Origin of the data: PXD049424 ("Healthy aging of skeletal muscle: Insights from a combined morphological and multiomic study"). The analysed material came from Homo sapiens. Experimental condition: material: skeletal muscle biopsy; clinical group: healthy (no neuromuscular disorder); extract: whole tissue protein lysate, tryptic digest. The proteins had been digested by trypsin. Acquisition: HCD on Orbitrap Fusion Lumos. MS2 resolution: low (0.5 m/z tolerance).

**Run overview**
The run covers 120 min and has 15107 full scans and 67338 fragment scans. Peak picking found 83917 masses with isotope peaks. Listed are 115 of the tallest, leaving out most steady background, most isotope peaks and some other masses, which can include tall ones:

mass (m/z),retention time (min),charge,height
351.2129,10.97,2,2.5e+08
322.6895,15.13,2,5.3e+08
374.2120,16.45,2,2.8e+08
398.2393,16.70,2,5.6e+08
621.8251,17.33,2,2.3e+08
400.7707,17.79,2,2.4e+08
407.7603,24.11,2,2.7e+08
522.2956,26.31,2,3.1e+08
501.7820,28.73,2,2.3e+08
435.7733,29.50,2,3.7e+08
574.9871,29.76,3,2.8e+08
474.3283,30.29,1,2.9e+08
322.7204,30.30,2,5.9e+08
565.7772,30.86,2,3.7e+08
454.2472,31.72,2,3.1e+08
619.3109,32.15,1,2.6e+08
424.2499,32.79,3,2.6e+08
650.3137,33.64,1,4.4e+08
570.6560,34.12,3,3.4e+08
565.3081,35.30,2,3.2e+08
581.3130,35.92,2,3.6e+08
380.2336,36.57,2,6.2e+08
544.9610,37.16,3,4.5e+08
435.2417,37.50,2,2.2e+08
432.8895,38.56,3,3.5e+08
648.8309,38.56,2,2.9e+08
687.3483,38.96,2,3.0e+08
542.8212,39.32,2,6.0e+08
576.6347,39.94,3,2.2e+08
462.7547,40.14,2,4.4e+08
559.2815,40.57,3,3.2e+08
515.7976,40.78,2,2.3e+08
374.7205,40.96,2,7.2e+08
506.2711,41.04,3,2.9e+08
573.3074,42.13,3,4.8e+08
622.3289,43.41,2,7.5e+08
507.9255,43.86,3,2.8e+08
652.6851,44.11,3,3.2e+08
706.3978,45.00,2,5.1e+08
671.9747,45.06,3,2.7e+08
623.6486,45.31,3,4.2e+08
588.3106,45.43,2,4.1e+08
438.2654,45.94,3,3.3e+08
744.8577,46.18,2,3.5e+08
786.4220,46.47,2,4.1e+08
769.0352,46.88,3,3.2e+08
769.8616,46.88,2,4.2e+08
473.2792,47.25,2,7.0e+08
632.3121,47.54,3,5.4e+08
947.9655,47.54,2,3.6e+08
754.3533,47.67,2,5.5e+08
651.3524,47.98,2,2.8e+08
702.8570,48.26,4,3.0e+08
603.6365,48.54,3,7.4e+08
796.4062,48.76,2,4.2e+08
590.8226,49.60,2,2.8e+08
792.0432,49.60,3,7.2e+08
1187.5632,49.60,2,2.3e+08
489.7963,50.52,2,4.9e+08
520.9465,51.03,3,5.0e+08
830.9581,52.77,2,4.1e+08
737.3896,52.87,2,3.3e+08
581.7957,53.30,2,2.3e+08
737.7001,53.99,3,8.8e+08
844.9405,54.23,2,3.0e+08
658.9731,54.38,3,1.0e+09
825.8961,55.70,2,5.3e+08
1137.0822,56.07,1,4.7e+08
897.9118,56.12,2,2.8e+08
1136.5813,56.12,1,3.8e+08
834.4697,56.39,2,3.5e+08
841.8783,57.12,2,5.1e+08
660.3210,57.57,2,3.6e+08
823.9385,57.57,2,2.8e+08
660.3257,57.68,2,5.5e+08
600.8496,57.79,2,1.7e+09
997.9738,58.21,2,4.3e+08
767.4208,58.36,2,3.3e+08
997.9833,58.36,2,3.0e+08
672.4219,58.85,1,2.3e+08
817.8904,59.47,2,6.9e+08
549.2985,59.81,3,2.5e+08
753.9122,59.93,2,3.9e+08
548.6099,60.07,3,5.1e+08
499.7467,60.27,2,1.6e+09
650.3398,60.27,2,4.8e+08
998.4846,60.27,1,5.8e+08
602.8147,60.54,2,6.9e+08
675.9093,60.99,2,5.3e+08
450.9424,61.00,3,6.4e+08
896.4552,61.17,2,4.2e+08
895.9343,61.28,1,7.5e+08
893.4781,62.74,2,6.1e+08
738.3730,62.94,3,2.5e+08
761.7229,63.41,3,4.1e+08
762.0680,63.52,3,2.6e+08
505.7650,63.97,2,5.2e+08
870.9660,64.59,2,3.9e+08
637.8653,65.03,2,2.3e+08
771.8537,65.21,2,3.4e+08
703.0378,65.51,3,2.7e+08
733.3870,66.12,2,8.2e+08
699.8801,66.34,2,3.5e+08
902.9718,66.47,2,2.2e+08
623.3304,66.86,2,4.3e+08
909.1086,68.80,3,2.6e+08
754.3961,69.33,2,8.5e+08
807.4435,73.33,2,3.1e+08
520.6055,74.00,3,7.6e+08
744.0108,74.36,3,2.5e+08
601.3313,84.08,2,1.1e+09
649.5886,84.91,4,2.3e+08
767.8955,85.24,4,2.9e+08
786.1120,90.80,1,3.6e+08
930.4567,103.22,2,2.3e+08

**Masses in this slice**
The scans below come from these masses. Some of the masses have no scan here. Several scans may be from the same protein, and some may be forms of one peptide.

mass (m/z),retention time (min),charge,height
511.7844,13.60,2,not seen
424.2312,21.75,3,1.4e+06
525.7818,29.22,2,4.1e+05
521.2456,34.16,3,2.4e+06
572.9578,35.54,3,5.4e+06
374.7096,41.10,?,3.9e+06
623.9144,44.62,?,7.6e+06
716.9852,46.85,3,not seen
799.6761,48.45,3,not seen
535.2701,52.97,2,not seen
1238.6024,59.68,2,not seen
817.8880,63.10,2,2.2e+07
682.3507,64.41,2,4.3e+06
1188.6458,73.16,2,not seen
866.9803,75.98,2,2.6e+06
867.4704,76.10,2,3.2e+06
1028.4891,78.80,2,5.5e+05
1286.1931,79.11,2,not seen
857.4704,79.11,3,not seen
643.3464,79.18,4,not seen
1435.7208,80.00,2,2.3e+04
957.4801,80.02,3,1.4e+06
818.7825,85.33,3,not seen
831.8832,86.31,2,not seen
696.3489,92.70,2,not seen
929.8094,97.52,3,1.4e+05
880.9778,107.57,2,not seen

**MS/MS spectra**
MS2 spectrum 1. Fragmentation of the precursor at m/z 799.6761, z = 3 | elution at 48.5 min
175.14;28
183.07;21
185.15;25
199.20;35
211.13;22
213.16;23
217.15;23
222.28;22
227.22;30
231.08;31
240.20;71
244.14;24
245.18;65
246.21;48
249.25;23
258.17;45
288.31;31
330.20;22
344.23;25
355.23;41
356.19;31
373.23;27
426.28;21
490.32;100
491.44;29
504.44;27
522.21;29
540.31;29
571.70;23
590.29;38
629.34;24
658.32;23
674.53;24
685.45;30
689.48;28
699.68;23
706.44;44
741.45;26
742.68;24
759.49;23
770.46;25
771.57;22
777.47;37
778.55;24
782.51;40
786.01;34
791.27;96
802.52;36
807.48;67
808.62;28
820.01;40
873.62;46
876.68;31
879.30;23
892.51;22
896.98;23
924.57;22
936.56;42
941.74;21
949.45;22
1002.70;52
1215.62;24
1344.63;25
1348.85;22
Interpreted peaks: 490.32 y4, 240.20 b2-H2O, 807.48 y7, 1002.70 b15++, 246.21 y2, 258.17 b2, 706.44 y6, 936.56 y8, 355.23 b3-H2O, 777.47 b7, 491.44 y4 iso1, 808.62 y7 iso1, 689.48 y6-NH3, 373.23 b3, 1344.63 y9, 778.55 b7 iso1, 658.32 b6-H2O, 896.98 y13++, 924.57 b8
Suggested sequence: EKDTMATFEC(+305.07)ETSEPFVK
Confidence in the match: highly likely, 90%
Protein: Titin (TTN, Q8WZ42)

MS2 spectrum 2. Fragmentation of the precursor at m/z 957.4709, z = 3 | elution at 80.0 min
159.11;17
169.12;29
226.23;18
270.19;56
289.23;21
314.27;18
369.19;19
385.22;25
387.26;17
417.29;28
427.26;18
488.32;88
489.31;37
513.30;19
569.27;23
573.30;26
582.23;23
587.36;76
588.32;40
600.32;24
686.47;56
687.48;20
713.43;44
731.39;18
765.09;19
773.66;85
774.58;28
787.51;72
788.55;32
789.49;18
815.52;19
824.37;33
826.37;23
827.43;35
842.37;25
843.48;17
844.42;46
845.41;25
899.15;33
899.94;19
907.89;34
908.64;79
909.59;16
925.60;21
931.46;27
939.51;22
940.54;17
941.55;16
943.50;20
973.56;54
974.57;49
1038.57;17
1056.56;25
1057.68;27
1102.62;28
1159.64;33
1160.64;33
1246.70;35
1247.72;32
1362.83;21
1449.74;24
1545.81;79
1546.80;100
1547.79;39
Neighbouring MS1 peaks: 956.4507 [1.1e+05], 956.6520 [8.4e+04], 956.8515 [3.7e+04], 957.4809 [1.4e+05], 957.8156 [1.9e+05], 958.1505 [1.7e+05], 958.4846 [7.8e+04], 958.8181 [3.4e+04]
Interpreted peaks: 488.32 y4, 773.66 y14++, 1545.81 y14, 587.36 y5, 787.51 y7, 686.47 y6, 973.56 y8, 844.42 b8, 489.31 y4 iso1, 827.43 b8-NH3, 1246.70 y11, 907.89 y17++, 1159.64 y10, 824.37 y15++, 788.55 y7 iso1, 1247.72 y11 iso1, 1102.62 y9, 417.29 y3, 1056.56 b10, 845.41 b8 iso1, 385.22 b4-H2O, 600.32 b6-H2O, 569.27 y5-H2O, 826.37 b8-H2O, 939.51 b9-H2O, 289.23 y2, 687.48 y6 iso1, 513.30 b5-H2O, 731.39 b7, 159.11 imm(W), 1038.57 b10-H2O
Suggested sequence: EDGTQSLIIVPATPSDSGEWTVVAQNR
Confidence in the match: highly likely, 90%
Protein: Titin (TTN, Q8WZ42)

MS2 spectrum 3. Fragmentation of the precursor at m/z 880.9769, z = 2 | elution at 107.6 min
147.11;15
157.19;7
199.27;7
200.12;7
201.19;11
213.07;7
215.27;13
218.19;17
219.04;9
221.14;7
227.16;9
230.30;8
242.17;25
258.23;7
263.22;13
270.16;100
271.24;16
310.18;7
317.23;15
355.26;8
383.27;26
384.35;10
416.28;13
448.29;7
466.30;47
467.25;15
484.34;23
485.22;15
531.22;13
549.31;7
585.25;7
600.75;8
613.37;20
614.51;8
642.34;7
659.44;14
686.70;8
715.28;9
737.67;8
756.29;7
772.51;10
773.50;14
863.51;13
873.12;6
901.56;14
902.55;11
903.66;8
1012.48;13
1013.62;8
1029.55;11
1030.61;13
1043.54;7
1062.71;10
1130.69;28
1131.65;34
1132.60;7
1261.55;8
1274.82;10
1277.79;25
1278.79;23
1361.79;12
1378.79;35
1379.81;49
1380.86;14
Interpreted peaks: 270.16 b2, 466.30 b4-H2O, 1378.79 y12, 1130.69 y10, 383.27 b3, 242.17 a2, 1277.79 y11, 1278.79 y11 iso1, 484.34 b4, 613.37 b5-H2O, 218.19 y2, 147.11 y1, 317.23 y3, 659.44 y6, 901.56 y8, 416.28 y4, 531.22 y5, 1012.48 y9-NH3, 1361.79 y12-NH3, 201.19 y2-NH3, 1029.55 y9, 772.51 y7, 384.35 b3 iso1, 715.28 b6-NH3, 614.51 b5-H2O iso1, 1013.62 y9-NH3 iso1, 355.26 a3, 200.12 y2-H2O, 157.19 b1, 642.34 y6-NH3
Suggested sequence: (+27.99)-QLITFTQELQDVVAK
Confidence in the match: highly likely, 90%
Protein: Titin (TTN, Q8WZ42)

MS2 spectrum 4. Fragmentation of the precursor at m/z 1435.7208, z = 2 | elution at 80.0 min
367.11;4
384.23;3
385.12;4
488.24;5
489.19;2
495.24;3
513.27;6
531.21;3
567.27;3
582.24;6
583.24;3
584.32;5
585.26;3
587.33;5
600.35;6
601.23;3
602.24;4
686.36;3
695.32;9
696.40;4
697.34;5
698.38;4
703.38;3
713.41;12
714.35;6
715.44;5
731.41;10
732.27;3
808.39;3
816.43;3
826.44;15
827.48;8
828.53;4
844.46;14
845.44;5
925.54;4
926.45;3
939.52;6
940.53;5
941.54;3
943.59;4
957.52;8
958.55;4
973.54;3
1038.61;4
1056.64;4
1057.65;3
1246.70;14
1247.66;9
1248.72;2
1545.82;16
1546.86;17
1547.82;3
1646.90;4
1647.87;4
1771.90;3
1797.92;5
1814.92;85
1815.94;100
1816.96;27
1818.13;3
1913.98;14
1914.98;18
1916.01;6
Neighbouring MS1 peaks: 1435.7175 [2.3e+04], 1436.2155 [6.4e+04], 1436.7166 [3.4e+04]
The same neutral mass as scan 2, at another charge and at about the same time. Shared peaks include scan 2's b8, b10, y4, y5, y6, y8, y11 and y14.
Interpreted peaks: 1815.94 y17 iso1, 1814.92 y17, 1914.98 y18 iso1, 1546.86 y14 iso1, 1545.82 y14, 826.44 b8-H2O, 844.46 b8, 1913.98 y18, 1246.70 y11, 713.41 b7-H2O, 731.41 b7, 1247.66 y11 iso1, 957.52 b9, 600.35 b6-H2O, 513.27 b5-H2O, 939.52 b9-H2O, 587.33 y5, 1797.92 y17-NH3, 845.44 b8 iso1, 488.24 y4, 385.12 b4-H2O, 1647.87 y15 iso1, 1056.64 b10, 958.55 b9 iso1, 1646.90 y15, 1038.61 b10-H2O, 531.21 b5, 703.38 a7, 816.43 a8, 686.36 y6, 732.27 b7 iso1, 973.54 y8, 1057.65 b10 iso1
Suggested sequence: EDGTQSLIIVPATPSDSGEWTVVAQNR
Confidence in the match: highly likely, 90%
Protein: Titin (TTN, Q8WZ42)

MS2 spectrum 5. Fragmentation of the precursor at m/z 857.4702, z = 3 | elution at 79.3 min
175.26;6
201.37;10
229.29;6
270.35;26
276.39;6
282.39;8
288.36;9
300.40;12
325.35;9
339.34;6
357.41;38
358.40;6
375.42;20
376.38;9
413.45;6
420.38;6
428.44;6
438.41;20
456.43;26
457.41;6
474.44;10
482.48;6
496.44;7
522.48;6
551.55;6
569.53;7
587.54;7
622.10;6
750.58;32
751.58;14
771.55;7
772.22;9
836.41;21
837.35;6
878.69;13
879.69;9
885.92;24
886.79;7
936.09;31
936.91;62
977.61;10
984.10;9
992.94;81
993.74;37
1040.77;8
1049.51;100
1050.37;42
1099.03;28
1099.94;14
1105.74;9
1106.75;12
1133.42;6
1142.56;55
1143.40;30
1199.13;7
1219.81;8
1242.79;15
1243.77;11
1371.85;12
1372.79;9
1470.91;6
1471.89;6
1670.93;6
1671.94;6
Interpreted peaks: 1049.51 y18++, 992.94 y17++, 1142.56 y20++, 357.41 y3-H2O or b4-H2O, 750.58 y6, 936.09 y16++, 1099.03 y19++ or b20++, 456.43 b5-H2O, 270.35 b3-H2O, 885.92 y15++, 836.41 y14++, 375.42 y3, 1242.79 y10, 751.58 y6 iso1, 878.69 y7, 1371.85 y11, 1243.77 y10 iso1, 977.61 y8, 474.44 b5, 1372.79 y11 iso1, 1105.74 y9, 879.69 y7 iso1, 288.36 b3, 771.55 y13++, 569.53 b6-H2O, 587.54 b6, 1199.13 y21++, 1470.91 y12, 522.48 y4, 175.26 b2, 457.41 b5-H2O iso1, 1133.42 y20-H2O++, 622.10 y10++, 276.39 y2, 1471.89 y12 iso1, 1670.93 y14, 1671.94 y14 iso1
Suggested sequence: SSISVILTVEAVEHQVKPMFVEK
Confidence in the match: almost certain, 99%
Protein: Titin (TTN, Q8WZ42)

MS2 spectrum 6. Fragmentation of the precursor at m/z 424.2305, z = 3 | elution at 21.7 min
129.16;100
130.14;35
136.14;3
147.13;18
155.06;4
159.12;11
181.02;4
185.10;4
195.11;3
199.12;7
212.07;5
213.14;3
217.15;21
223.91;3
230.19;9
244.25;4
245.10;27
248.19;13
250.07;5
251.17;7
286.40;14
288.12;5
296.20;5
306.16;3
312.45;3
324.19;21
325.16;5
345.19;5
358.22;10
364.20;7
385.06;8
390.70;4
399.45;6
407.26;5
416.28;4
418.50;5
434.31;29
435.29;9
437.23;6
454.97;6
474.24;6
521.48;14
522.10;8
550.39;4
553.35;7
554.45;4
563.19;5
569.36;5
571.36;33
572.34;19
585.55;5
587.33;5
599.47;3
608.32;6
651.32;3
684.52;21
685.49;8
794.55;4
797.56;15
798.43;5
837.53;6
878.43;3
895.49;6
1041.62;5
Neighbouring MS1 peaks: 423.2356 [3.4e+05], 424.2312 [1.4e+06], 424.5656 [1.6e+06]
Interpreted peaks: 129.16 y1-H2O, 571.36 y4, 434.31 y3, 684.52 y5, 147.13 y1, 797.56 y6, 521.48 y8++, 286.40 y4++, 248.19 y2, 159.12 imm(W), 230.19 b2, 435.29 y3 iso1, 685.49 y5 iso1, 553.35 y4-H2O, 837.53 b7, 399.45 y6++, 474.24 b4, 569.36 b5-H2O, 798.43 y6 iso1, 1041.62 y8, 585.55 y9++, 345.19 b3, 587.33 b5, 416.28 y3-H2O
Suggested sequence: TKDELLHWTK
Confidence in the match: almost certain, 99%
Protein: Titin (TTN, Q8WZ42)

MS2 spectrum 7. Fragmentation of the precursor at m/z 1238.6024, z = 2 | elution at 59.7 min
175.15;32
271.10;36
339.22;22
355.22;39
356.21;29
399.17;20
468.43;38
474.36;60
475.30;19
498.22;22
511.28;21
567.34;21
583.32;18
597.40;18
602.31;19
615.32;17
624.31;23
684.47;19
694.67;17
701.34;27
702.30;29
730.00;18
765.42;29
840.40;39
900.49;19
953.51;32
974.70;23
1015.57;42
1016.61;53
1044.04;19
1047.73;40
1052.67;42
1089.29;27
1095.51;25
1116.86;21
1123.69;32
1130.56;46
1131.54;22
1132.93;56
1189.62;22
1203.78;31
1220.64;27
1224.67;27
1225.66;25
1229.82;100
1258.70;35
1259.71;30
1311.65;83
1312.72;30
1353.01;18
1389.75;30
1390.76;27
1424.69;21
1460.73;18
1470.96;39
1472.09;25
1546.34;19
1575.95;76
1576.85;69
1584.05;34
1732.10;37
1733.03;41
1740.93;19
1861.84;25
Interpreted peaks: 1575.95 y13, 1576.85 y13 iso1, 474.36 y4, 1130.56 y10, 1015.57 y9, 1258.70 y11, 175.15 y1, 1259.71 y11 iso1, 1389.75 y12, 701.34 y6, 1390.76 y12 iso1, 498.22 b5-H2O, 1131.54 y10 iso1, 1189.62 a11, 684.47 y6-NH3, 602.31 y5, 900.49 b9, 475.30 y4 iso1, 597.40 b6-H2O, 1460.73 b13, 615.32 b6
Suggested sequence: VSLESVEGVWMKDGQEVQPSDR as its M+1 isotope
Confidence in the match: almost certain, 98%
Protein: Titin (TTN, Q8WZ42)

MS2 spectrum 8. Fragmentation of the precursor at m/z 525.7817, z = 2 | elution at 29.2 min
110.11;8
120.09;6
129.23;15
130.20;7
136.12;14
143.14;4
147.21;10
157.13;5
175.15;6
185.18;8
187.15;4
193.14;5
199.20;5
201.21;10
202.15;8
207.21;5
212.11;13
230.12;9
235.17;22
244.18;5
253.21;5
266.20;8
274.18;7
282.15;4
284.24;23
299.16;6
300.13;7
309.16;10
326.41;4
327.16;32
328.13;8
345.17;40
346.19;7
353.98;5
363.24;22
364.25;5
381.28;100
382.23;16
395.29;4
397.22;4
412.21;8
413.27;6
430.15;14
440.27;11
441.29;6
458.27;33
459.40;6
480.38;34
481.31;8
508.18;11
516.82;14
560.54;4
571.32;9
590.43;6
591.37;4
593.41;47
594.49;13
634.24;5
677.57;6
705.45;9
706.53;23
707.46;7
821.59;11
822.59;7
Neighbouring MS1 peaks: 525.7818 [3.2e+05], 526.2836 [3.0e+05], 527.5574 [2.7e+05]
Interpreted peaks: 381.28 y3, 593.41 y5, 345.17 b3, 480.38 y4, 458.27 b4, 327.16 b3-H2O, 284.24 y2, 706.53 y6, 363.24 y3-H2O, 382.23 y3 iso1, 129.23 y1-H2O, 516.82 parent-H2O++, 594.49 y5 iso1, 212.11 b2-H2O, 440.27 b4-H2O, 821.59 y7, 147.21 y1, 571.32 b5, 230.12 b2, 481.31 y4 iso1, 266.20 y2-H2O, 110.11 imm(H), 707.46 y6 iso1, 822.59 y7 iso1, 459.40 b4 iso1, 143.14 b1
Suggested sequence: (+27.99)-NSDIIVPHK
Confidence in the match: highly likely, 85%
Other possibilities: other (less likely, 15%)
Protein: Titin (TTN, Q8WZ42)

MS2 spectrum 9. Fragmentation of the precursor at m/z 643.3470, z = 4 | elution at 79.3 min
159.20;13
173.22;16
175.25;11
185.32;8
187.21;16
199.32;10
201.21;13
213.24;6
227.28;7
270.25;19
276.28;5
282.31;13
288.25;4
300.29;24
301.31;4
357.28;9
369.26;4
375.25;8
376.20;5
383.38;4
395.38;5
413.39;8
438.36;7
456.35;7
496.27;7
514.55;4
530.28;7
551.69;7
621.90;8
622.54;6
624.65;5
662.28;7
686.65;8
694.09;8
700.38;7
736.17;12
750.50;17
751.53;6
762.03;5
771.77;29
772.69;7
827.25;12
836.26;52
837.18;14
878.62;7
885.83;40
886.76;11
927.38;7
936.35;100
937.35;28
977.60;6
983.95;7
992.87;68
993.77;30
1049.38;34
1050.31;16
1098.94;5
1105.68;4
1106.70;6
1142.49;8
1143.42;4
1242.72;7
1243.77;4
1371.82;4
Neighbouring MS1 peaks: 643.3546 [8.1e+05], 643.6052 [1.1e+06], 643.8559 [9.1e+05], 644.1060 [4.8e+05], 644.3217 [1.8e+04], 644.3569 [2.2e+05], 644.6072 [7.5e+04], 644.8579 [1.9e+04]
Same neutral mass as scan 5, at another charge and at about the same time. Shared peaks include scan 5's y10++, y11, y13++, y14++, y15++, y16++, y17++ and y18++.
Interpreted peaks: 936.35 y16++, 992.87 y17++, 836.26 y14++, 885.83 y15++, 1049.38 y18++, 771.77 y13++, 270.25 b3-H2O, 750.50 y6, 736.17 y12++, 827.25 y14-H2O++ or y14-NH3++, 175.25 b2, 357.28 b4-H2O or y3-H2O, 375.25 y3 or b4, 621.90 y10++, 686.65 y11++, 700.38 b7, 878.62 y7, 456.35 b5-H2O, 1242.72 y10, 751.53 y6 iso1, 977.60 y8, 276.28 y2, 1105.68 y9, 288.25 b3, 1243.77 y10 iso1, 1371.82 y11
Suggested sequence: SSISVILTVEAVEHQVKPMFVEK
Confidence in the match: highly likely, 90%
Protein: Titin (TTN, Q8WZ42)

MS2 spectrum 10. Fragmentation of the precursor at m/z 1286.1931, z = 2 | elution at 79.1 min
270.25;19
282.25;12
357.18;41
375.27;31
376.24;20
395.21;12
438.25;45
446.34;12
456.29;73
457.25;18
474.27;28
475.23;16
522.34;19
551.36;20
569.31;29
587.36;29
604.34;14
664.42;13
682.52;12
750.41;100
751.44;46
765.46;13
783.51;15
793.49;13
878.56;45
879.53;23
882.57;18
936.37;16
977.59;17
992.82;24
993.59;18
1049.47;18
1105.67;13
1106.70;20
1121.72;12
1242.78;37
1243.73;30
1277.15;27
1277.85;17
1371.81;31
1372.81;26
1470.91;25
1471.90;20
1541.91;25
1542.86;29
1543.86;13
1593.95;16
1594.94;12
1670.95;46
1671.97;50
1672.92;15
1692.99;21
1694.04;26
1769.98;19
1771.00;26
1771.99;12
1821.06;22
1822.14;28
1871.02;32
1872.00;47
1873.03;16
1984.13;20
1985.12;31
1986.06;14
Compared with scan 5, the neutral mass is about 0.98 Da heavier. The peaks in common include that scan's b5, b6, y4, y6, y7 and y8.
Interpreted peaks: 750.41 y6, 456.29 b5-H2O, 1872.00 y16, 751.44 y6 iso1, 878.56 y7, 357.18 b4-H2O, 1242.78 y22++, 1985.12 y17, 375.27 y3 or b4, 1243.73 y10, 569.31 b6-H2O, 1542.86 y13, 587.36 b6, 1822.14 b17, 474.27 b5, 1277.15 parent-H2O++, 1771.00 y15, 1372.81 y11, 1694.04 b16, 879.53 y7 iso1, 1106.70 y9, 522.34 y4, 270.25 b3-H2O, 457.25 b5-H2O iso1, 882.57 b9-H2O, 977.59 y8, 1873.03 y16 iso1, 783.51 b8-H2O, 1986.06 y17 iso1, 1543.86 y13 iso1, 682.52 b7-H2O, 1594.94 b15, 446.34 a5, 1771.99 y15 iso1
Suggested sequence: SSISVILTVEAVEHQ(+0.98)VKPMFVEK
Confidence in the match: more likely than not, 70%
Other possibilities: SSISVILTVEAVEHQVKPMFVEK as its M+1 isotope (less likely, 15%); other (less likely, 15%)
Deamidation and a 13C precursor both add about 1 Da.
Protein: Titin (TTN, Q8WZ42)

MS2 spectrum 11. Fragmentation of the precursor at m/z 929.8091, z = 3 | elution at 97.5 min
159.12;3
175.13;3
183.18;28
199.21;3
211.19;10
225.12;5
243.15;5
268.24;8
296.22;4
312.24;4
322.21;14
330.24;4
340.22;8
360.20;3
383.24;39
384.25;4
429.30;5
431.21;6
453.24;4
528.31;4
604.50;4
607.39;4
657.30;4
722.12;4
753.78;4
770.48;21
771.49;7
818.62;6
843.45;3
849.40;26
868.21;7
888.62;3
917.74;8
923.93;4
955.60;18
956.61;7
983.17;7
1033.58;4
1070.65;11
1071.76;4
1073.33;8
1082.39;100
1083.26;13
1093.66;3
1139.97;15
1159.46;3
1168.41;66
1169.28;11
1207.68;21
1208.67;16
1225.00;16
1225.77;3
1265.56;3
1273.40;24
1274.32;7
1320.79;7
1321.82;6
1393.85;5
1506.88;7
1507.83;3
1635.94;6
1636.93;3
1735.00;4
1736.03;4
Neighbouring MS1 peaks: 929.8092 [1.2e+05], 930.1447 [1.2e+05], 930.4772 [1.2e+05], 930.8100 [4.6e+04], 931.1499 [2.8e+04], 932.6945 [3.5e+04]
Interpreted peaks: 1082.39 y19++, 1168.41 y21++, 849.40 y23+++, 1273.40 y23++, 1207.68 y11, 770.48 y7, 955.60 y9, 1225.00 y22++, 1208.67 y11 iso1, 1139.97 y20++, 322.21 b3-H2O, 1070.65 y10, 1073.33 y19-H2O++, 917.74 y16++, 340.22 b3, 1320.79 y12, 771.49 y7 iso1, 956.61 y9 iso1, 1506.88 y13, 868.21 y15++, 983.17 y17++, 431.21 y4, 818.62 y14++, 1635.94 y14, 1321.82 y12 iso1, 243.15 b2, 225.12 b2-H2O, 1071.76 y10 iso1, 1735.00 y15, 604.50 y11++, 923.93 parent-H2O+++, 1736.03 y15 iso1, 453.24 b4, 1033.58 y18++, 607.39 b6-H2O, 312.24 a3, 175.13 y1, 1507.83 y13 iso1, 360.20 y3, 159.12 imm(W), 1636.93 y14 iso1
Suggested sequence: (+27.99)-LTPIGDPTMVVEWLHDGKPLEAANR
Confidence in the match: highly likely, 85%
Other possibilities: other (less likely, 15%)
Protein: Titin (TTN, Q8WZ42)

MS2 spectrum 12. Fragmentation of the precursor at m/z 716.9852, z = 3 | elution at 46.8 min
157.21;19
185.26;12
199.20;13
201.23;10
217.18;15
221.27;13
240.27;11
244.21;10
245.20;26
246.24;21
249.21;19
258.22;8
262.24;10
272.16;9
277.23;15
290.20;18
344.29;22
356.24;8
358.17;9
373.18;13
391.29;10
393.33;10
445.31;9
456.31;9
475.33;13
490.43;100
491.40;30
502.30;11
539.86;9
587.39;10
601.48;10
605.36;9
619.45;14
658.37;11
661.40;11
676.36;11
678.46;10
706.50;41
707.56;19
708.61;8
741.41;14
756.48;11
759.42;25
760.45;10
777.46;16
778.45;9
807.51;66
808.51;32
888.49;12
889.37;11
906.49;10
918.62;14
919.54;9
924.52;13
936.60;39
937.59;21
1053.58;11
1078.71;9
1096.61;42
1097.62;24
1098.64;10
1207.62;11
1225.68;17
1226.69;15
Against scan 1, this peptide measures about 248.07 Da lighter. The peaks in common include that scan's b3, b7, b8, y2, y4, y6, y7 and y8. Shifted by that mass: scan 1's y9 to 1096.61.
Interpreted peaks: 490.43 y4, 807.51 y7, 1096.61 y9, 706.50 y6, 936.60 y8, 808.51 y7 iso1, 491.40 y4 iso1, 759.42 b7-H2O, 1097.62 y9 iso1, 246.24 y2, 937.59 y8 iso1, 707.56 y6 iso1, 1225.68 y10, 777.46 b7, 1226.69 y10 iso1, 619.45 y5, 924.52 b8, 373.18 b3, 676.36 b6, 658.37 b6-H2O, 1053.58 b9, 240.27 b2-H2O, 587.39 b5-H2O, 393.33 y3, 906.49 b8-H2O, 601.48 y5-H2O, 456.31 b4-H2O, 778.45 b7 iso1, 605.36 b5, 356.24 b3-NH3, 258.22 b2
Suggested sequence: EKDTMATFEC(+57.02)ETSEPFVK
Confidence in the match: almost certain, 99%
Protein: Titin (TTN, Q8WZ42)

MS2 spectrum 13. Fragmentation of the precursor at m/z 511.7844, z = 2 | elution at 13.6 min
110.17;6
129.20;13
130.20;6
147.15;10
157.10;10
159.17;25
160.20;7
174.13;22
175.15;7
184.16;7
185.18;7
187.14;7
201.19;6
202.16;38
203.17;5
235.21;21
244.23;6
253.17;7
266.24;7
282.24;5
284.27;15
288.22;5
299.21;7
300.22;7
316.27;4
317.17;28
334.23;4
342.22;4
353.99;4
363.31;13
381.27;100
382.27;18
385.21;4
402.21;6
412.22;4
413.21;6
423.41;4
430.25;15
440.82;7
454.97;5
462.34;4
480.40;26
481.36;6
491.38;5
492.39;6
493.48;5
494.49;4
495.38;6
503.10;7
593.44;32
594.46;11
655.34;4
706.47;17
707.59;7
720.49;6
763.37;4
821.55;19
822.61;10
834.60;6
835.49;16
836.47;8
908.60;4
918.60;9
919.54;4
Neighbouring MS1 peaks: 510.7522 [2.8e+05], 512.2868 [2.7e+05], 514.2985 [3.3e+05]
Relative to scan 8, the neutral mass is about 27.99 Da lighter. The peaks in common include scan 8's y1, y2, y3, y4, y5, y6 and y7. Moved by the same mass: that scan's b2 to 202.16, b3 to 317.17, b4 to 430.25.
Interpreted peaks: 381.27 y3, 202.16 b2, 593.44 y5, 317.17 b3, 480.40 y4, 174.13 a2, 821.55 y7, 382.27 y3 iso1, 706.47 y6, 284.27 y2, 430.25 b4, 129.20 y1-H2O, 363.31 y3-H2O, 594.46 y5 iso1, 822.61 y7 iso1, 147.15 y1, 185.18 b2-NH3, 266.24 y2-H2O, 300.22 b3-NH3, 299.21 b3-H2O, 707.59 y6 iso1, 184.16 b2-H2O, 413.21 b4-NH3, 110.17 imm(H), 481.36 y4 iso1, 454.97 y8++, 908.60 y8, 462.34 y4-H2O, 412.22 b4-H2O
Suggested sequence: NSDIIVPHK
Confidence in the match: almost certain, 99%
Protein: Titin (TTN, Q8WZ42)

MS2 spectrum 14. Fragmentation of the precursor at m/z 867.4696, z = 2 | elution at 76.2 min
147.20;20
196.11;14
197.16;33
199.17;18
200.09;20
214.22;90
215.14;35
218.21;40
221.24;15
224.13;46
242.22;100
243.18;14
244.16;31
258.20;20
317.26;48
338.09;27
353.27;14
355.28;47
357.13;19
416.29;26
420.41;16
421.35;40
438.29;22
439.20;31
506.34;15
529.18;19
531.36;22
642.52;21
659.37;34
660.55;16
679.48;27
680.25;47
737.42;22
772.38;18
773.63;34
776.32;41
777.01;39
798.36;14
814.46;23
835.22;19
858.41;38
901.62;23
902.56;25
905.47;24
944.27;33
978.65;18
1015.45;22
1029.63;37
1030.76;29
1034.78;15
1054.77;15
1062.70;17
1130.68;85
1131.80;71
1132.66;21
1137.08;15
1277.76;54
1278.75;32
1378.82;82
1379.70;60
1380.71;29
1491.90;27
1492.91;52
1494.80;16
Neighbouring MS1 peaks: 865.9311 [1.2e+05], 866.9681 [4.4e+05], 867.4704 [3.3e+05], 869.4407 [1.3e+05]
Interpreted peaks: 242.22 b2, 214.22 a2, 1130.68 y10, 1378.82 y12, 1131.80 y10 iso1, 1379.70 y12 iso1, 1277.76 y11, 317.26 y3, 355.28 b3, 224.13 b2-H2O, 218.21 y2, 858.41 parent-H2O++, 1029.63 y9, 659.37 y6, 1278.75 y11 iso1, 1030.76 y9 iso1, 1491.90 y13, 416.29 y4, 901.62 y8, 814.46 b7-H2O, 438.29 b4-H2O, 737.42 y13-H2O++, 531.36 y5, 147.20 y1, 772.38 y7, 660.55 y6 iso1, 506.34 y9-H2O++
Suggested sequence: QLITFTQELQDVVAK as its M+1 isotope
Confidence in the match: about even, 50%
Other possibilities: QLITFTQ(+0.98)ELQDVVAK (less likely, 20%); QLITFTQELQ(+0.98)DVVAK (less likely, 15%); other (less likely, 15%)
Protein: Titin (TTN, Q8WZ42)

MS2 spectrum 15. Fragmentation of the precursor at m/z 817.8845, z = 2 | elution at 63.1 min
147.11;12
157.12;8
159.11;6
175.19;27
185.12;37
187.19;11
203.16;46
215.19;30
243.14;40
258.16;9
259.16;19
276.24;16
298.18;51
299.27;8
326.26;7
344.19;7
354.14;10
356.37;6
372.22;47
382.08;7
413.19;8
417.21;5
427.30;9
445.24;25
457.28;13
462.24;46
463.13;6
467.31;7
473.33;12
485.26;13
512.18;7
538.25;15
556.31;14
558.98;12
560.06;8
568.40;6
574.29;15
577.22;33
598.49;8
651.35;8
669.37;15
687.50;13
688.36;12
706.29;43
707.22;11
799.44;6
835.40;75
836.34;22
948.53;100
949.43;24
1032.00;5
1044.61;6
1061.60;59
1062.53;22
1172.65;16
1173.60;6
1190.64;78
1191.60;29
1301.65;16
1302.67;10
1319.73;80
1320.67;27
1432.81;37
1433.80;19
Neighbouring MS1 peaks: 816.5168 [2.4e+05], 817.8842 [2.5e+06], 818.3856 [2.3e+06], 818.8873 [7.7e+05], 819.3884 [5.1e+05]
Interpreted peaks: 948.53 y8, 1319.73 y11, 1190.64 y10, 835.40 y7, 1061.60 y9, 298.18 b3-H2O, 203.16 b2, 462.24 y4, 706.29 y6, 1432.81 y12, 185.12 b2-H2O, 577.22 y5, 1191.60 y10 iso1, 175.19 a2, 1320.67 y11 iso1, 445.24 b4 or y4-NH3, 949.43 y8 iso1, 836.34 y7 iso1, 1062.53 y9 iso1, 1433.80 y12 iso1, 259.16 y2-NH3, 276.24 y2, 1172.65 y10-H2O, 1301.65 y11-H2O, 669.37 b6-H2O, 574.29 b5, 556.31 b5-H2O, 687.50 b6, 147.11 y1, 707.22 y6 iso1, 427.30 b4-H2O, 258.16 y2-H2O, 651.35 y11-H2O++, 1044.61 y9-NH3, 463.13 y4 iso1, 417.21 a4
Suggested sequence: TTLEELLEEDGEEK
Confidence in the match: almost certain, 99%
Protein: Titin (TTN, Q8WZ42)

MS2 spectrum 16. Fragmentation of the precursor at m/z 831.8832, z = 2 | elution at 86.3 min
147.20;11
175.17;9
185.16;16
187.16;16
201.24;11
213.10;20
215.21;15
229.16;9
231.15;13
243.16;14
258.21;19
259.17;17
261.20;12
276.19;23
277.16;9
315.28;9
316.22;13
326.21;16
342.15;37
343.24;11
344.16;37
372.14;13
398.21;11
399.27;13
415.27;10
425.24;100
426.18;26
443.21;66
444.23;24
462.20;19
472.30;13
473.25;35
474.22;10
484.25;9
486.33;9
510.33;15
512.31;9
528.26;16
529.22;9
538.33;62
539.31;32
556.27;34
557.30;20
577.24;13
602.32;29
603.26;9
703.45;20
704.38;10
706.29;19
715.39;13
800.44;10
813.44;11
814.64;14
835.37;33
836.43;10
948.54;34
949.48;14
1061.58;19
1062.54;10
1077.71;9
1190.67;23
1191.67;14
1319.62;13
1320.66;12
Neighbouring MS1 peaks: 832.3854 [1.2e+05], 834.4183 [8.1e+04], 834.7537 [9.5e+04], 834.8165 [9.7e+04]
Against scan 15, the neutral mass is about 28.00 Da heavier. Recurring here: scan 15's y4, y5, y6, y7, y8, y9, y10 and y11. Shifted by that mass: scan 15's b2 to 231.15, b5 to 602.32, b6 to 715.39.
Interpreted peaks: 344.16 b3, 473.25 b4, 948.54 y8, 835.37 y7, 602.32 b5, 276.19 y2, 1190.67 y10, 213.10 b2-H2O, 1061.58 y9, 462.20 y4, 258.21 y2-H2O, 706.29 y6, 326.21 b3-H2O, 949.48 y8 iso1, 1191.67 y10 iso1, 316.22 a3, 1319.62 y11, 577.24 y5, 715.39 b6, 231.15 b2, 1320.66 y11 iso1, 147.20 y1, 800.44 a7, 1062.54 y9 iso1, 836.43 y7 iso1, 474.22 b4 iso1, 603.26 b5 iso1
Suggested sequence: (+27.99)-TTLEELLEEDGEEK
Confidence in the match: highly likely, 90%
Protein: Titin (TTN, Q8WZ42)

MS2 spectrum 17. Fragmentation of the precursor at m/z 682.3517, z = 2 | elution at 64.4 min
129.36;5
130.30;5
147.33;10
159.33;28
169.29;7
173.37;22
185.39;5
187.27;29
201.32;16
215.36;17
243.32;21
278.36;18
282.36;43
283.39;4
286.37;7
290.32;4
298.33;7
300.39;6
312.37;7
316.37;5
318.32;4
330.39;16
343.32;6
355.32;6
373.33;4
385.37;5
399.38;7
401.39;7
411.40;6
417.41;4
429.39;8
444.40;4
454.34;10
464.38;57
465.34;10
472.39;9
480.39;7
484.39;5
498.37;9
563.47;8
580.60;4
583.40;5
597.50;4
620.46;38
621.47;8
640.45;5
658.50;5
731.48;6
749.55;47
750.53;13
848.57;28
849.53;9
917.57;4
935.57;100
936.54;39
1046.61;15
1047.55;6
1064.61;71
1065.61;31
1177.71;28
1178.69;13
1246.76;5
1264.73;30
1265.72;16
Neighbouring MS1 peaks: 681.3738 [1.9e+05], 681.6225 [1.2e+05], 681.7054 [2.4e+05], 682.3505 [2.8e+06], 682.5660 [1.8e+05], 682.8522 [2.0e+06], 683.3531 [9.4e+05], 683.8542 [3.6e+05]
Interpreted peaks: 935.57 y8, 1064.61 y9, 464.38 y3, 749.55 y6, 282.36 b3-H2O, 936.54 y8 iso1, 620.46 y5, 1065.61 y9 iso1, 1264.73 y11, 187.27 b2, 1177.71 y10, 848.57 y7, 278.36 y2, 1265.72 y11 iso1, 1046.61 y9-H2O, 1178.69 y10 iso1, 750.53 y6 iso1, 147.33 y1, 465.34 y3 iso1, 849.53 y7 iso1, 498.37 b5-H2O, 621.47 y5 iso1, 563.47 y4, 429.39 b4, 169.29 b2-H2O, 401.39 a4, 731.48 y6-H2O, 300.39 b3, 411.40 b4-H2O, 130.30 y1-NH3, 1246.76 y11-H2O, 917.57 y8-H2O, 597.50 b6-H2O
Suggested sequence: VSLESVEGVWMK
Confidence in the match: almost certain, 99%
Protein: Titin (TTN, Q8WZ42)

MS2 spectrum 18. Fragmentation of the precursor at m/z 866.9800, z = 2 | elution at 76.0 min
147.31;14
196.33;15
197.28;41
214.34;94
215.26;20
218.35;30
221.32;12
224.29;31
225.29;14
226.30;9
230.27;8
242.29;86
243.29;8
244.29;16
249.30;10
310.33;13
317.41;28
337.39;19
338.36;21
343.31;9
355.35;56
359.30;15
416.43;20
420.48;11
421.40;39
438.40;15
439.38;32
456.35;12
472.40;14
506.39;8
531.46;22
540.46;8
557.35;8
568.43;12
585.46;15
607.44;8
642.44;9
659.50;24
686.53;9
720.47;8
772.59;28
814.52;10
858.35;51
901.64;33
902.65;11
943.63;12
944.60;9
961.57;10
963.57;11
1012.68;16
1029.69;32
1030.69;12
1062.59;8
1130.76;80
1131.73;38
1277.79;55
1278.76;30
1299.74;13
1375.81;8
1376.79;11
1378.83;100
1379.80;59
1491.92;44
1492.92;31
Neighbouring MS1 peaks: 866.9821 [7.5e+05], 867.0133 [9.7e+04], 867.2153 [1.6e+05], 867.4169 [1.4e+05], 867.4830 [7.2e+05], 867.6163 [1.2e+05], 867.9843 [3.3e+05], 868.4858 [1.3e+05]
Against scan 3, the neutral mass is about 27.99 Da lighter. Shared peaks include that scan's y5, y6, y7, y8, y9, y10, y11 and y12. Shifted by that mass: scan 3's b2 to 242.29, b3 to 355.35, b4 to 456.35.
Interpreted peaks: 1378.83 y12, 214.34 a2, 242.29 b2, 1130.76 y10, 1379.80 y12 iso1, 355.35 b3, 1277.79 y11, 858.35 parent-H2O++, 1491.92 y13, 1131.73 y10 iso1, 901.64 y8, 1029.69 y9, 439.38 b4-NH3, 224.29 b2-H2O, 1492.92 y13 iso1, 218.35 y2, 1278.76 y11 iso1, 772.59 y7, 317.41 y3, 659.50 y6, 531.46 y5, 338.36 b3-NH3, 416.43 y4, 337.39 b3-H2O, 1012.68 y9-NH3, 585.46 b5-H2O, 438.40 b4-H2O, 147.31 y1, 1299.74 b11-H2O, 456.35 b4, 1030.69 y9 iso1, 943.63 b8-H2O, 902.65 y8 iso1, 961.57 b8, 814.52 b7-H2O, 686.53 b6-H2O, 642.44 y6-NH3, 506.39 y9-H2O++
Suggested sequence: QLITFTQELQDVVAK
Confidence in the match: almost certain, 99%
Protein: Titin (TTN, Q8WZ42)

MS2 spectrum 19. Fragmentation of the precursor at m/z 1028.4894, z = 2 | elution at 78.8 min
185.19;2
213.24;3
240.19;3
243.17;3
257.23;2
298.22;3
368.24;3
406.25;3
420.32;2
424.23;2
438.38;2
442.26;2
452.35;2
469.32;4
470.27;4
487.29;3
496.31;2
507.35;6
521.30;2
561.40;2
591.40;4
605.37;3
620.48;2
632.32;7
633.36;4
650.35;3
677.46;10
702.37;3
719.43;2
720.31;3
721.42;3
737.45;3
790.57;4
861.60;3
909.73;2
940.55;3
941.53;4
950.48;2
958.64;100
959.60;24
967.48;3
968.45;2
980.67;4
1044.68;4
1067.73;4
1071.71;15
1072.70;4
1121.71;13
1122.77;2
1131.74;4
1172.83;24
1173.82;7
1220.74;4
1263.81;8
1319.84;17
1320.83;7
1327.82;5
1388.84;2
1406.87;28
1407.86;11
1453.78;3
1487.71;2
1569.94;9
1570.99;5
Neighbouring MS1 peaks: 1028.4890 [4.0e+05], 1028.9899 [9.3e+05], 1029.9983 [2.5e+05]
Interpreted peaks: 958.64 y10, 1406.87 y14, 959.60 y10 iso1, 1172.83 y12, 1319.84 y13, 1071.71 y11, 1407.86 y14 iso1, 677.46 y7, 1569.94 y15, 632.32 b6-H2O, 1320.83 y13 iso1, 1173.82 y12 iso1, 507.35 y5, 1570.99 y15 iso1, 469.32 b5-H2O, 790.57 y8, 1072.70 y11 iso1, 940.55 y10-H2O, 650.35 b6, 487.29 b5, 861.60 y9, 298.22 b3-H2O, 967.48 b9-H2O, 720.31 b7-NH3, 737.45 b7, 719.43 b7-H2O, 620.48 y6, 1388.84 y14-H2O, 420.32 y4
Suggested sequence: EDAGNYSFTIPALGLSTSGR
Confidence in the match: highly likely, 90%
Protein: Titin (TTN, Q8WZ42)

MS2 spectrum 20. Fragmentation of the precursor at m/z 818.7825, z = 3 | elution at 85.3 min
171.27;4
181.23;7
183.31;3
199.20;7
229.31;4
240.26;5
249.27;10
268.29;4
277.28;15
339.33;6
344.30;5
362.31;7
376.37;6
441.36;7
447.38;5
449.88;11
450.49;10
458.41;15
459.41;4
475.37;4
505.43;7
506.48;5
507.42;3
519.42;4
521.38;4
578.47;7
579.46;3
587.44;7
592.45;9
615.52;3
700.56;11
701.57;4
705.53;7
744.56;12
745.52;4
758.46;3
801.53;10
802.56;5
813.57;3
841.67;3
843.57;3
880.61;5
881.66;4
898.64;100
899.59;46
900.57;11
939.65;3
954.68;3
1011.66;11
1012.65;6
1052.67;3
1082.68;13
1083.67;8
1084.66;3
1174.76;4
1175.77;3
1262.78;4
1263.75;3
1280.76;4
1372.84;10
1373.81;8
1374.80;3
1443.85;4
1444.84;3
Interpreted peaks: 898.64 y8, 899.59 y8 iso1, 277.28 b2, 458.41 y4, 1082.68 b11, 744.56 b7, 449.88 y8++, 1011.66 y9 or b10, 700.56 y6, 801.53 y7, 1372.84 y12, 249.27 a2, 1083.67 b11 iso1, 1373.81 y12 iso1, 587.44 y5, 441.36 y4-NH3, 181.23 y3++, 505.43 b4, 376.37 b3, 344.30 y3-NH3, 802.56 y7 iso1, 880.61 y8-H2O, 1174.76 y10, 701.57 y6 iso1, 745.52 b7 iso1, 459.41 y4 iso1, 1280.76 b13, 1262.78 b13-H2O, 954.68 b9, 1263.75 b13-H2O iso1, 1175.77 y10 iso1, 841.67 b8
Suggested sequence: LYVEPAAPLGAPTYIPTLEPVSR
Confidence in the match: almost certain, 99%
Protein: Titin (TTN, Q8WZ42)

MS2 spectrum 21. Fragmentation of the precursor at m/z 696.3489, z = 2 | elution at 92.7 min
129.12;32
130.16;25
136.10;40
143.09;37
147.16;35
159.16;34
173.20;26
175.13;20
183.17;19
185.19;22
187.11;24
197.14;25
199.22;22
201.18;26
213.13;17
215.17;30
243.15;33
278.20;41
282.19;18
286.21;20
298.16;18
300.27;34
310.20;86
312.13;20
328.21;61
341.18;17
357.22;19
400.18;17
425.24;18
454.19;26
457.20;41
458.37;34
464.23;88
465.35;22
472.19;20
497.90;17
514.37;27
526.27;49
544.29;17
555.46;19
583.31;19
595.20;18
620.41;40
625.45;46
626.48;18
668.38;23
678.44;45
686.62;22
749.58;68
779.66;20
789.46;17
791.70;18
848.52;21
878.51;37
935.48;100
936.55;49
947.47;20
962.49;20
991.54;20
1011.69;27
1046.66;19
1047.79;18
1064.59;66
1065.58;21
Compared with scan 17, this peptide measures about 27.99 Da heavier. The peaks in common include scan 17's y1, y2, y3, y5, y6, y7, y8 and y9. Shifted by that mass: scan 17's b2 to 215.17, b3 to 328.21, b4 to 457.20.
Interpreted peaks: 935.48 y8, 464.23 y3, 310.20 b3-H2O, 749.58 y6, 1064.59 y9, 328.21 b3, 936.55 y8 iso1, 526.27 b5-H2O, 278.20 y2, 457.20 b4, 620.41 y5, 147.16 y1, 159.16 imm(W), 300.27 a3, 129.12 y1-H2O, 215.17 b2, 197.14 b2-H2O, 187.11 a2, 465.35 y3 iso1, 1065.58 y9 iso1, 848.52 y7, 544.29 b5
Suggested sequence: (+27.99)-VSLESVEGVWMK
Confidence in the match: highly likely, 90%
Protein: Titin (TTN, Q8WZ42)

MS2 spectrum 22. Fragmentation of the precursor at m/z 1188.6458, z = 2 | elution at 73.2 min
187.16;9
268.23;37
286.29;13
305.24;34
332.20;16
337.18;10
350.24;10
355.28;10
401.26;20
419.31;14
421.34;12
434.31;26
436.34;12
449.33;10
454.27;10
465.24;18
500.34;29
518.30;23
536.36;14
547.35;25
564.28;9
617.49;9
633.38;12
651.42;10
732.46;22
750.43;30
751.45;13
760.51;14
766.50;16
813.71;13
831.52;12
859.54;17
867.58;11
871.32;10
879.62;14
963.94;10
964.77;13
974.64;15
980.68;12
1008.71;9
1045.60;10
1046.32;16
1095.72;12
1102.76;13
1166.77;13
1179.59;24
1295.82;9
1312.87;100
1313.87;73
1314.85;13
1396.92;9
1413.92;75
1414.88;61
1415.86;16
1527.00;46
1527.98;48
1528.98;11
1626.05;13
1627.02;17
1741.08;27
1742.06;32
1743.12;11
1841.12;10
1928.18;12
Interpreted peaks: nothing assigned
Suggested sequence: unidentified

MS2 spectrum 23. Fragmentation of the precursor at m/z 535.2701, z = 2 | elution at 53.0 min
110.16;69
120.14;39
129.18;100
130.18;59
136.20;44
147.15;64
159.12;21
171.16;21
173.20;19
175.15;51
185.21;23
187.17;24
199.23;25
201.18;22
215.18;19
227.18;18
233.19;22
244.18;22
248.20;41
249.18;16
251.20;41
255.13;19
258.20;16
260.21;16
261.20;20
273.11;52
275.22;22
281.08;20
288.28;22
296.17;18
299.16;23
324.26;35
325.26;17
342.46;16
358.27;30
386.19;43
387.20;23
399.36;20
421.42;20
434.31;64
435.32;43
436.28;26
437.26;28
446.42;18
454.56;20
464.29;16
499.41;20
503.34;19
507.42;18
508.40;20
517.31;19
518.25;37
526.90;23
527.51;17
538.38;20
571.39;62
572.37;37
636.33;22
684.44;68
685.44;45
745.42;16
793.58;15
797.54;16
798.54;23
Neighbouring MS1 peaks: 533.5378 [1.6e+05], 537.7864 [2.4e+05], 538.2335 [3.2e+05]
Compared with scan 6, this peptide measures about 201.14 Da lighter. Shared peaks include scan 6's y1, y2, y3, y4, y5, y6 and y6++. Moved by the same mass: scan 6's b4 to 273.11 (b2 here), b5 to 386.19 (b3 here), b7 to 636.33 (b5 here).
Interpreted peaks: 129.18 y1-H2O, 110.16 imm(H), 684.44 y5, 147.15 y1, 434.31 y3, 571.39 y4, 273.11 b2, 386.19 b3, 248.20 y2, 358.27 a3, 636.33 b5, 159.12 imm(W), 499.41 b4, 399.36 y6++, 255.13 b2-H2O, 797.54 y6
Suggested sequence: (+27.99)-DELLHWTK
Confidence in the match: highly likely, 85%
Other possibilities: other (less likely, 15%)
Protein: Titin (TTN, Q8WZ42)

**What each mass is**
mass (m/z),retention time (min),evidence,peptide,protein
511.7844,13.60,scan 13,NSDIIVPHK,TTN
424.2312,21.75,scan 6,TKDELLHWTK,TTN
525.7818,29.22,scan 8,(+27.99)-NSDIIVPHK,TTN
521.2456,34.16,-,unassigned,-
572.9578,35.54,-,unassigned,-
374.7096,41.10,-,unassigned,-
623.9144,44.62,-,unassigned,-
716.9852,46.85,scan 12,EKDTMATFEC(+57.02)ETSEPFVK,TTN
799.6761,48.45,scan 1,EKDTMATFEC(+305.07)ETSEPFVK,TTN
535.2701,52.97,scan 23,(+27.99)-DELLHWTK,TTN
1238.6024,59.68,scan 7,VSLESVEGVWMKDGQEVQPSDR as its M+1 isotope,TTN
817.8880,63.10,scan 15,TTLEELLEEDGEEK,TTN
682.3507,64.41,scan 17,VSLESVEGVWMK,TTN
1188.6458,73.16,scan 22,unassigned,-
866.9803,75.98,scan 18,QLITFTQELQDVVAK,TTN
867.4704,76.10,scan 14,QLITFTQELQDVVAK as its M+1 isotope (modification uncertain),TTN
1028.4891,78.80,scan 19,EDAGNYSFTIPALGLSTSGR,TTN
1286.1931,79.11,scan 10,SSISVILTVEAVEHQ(+0.98)VKPMFVEK (uncertain),TTN
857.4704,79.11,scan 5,SSISVILTVEAVEHQVKPMFVEK,TTN
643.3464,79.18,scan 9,SSISVILTVEAVEHQVKPMFVEK,TTN
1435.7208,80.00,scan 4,EDGTQSLIIVPATPSDSGEWTVVAQNR,TTN
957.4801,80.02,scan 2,EDGTQSLIIVPATPSDSGEWTVVAQNR,TTN
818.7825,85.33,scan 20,LYVEPAAPLGAPTYIPTLEPVSR,TTN
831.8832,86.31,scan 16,(+27.99)-TTLEELLEEDGEEK,TTN
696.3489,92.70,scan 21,(+27.99)-VSLESVEGVWMK,TTN
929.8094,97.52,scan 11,(+27.99)-LTPIGDPTMVVEWLHDGKPLEAANR,TTN
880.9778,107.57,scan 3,(+27.99)-QLITFTQELQDVVAK,TTN

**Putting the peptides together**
- Scans 1, 2, 3, 4, 5, 6, 7, 8, 9, 10, 11, 12, 13, 14, 15, 16, 17, 18, 19, 20, 21 and 23: 13 peptides of Titin (TTN, Q8WZ42). These scans cover residues 1265-1278, 1379-1401, 1509-1535, 1539-1561, 1592-1600, 1726-1750, 2034-2043, 2172-2204, 2379-2400 and 2420-2439 of its 34350 residues.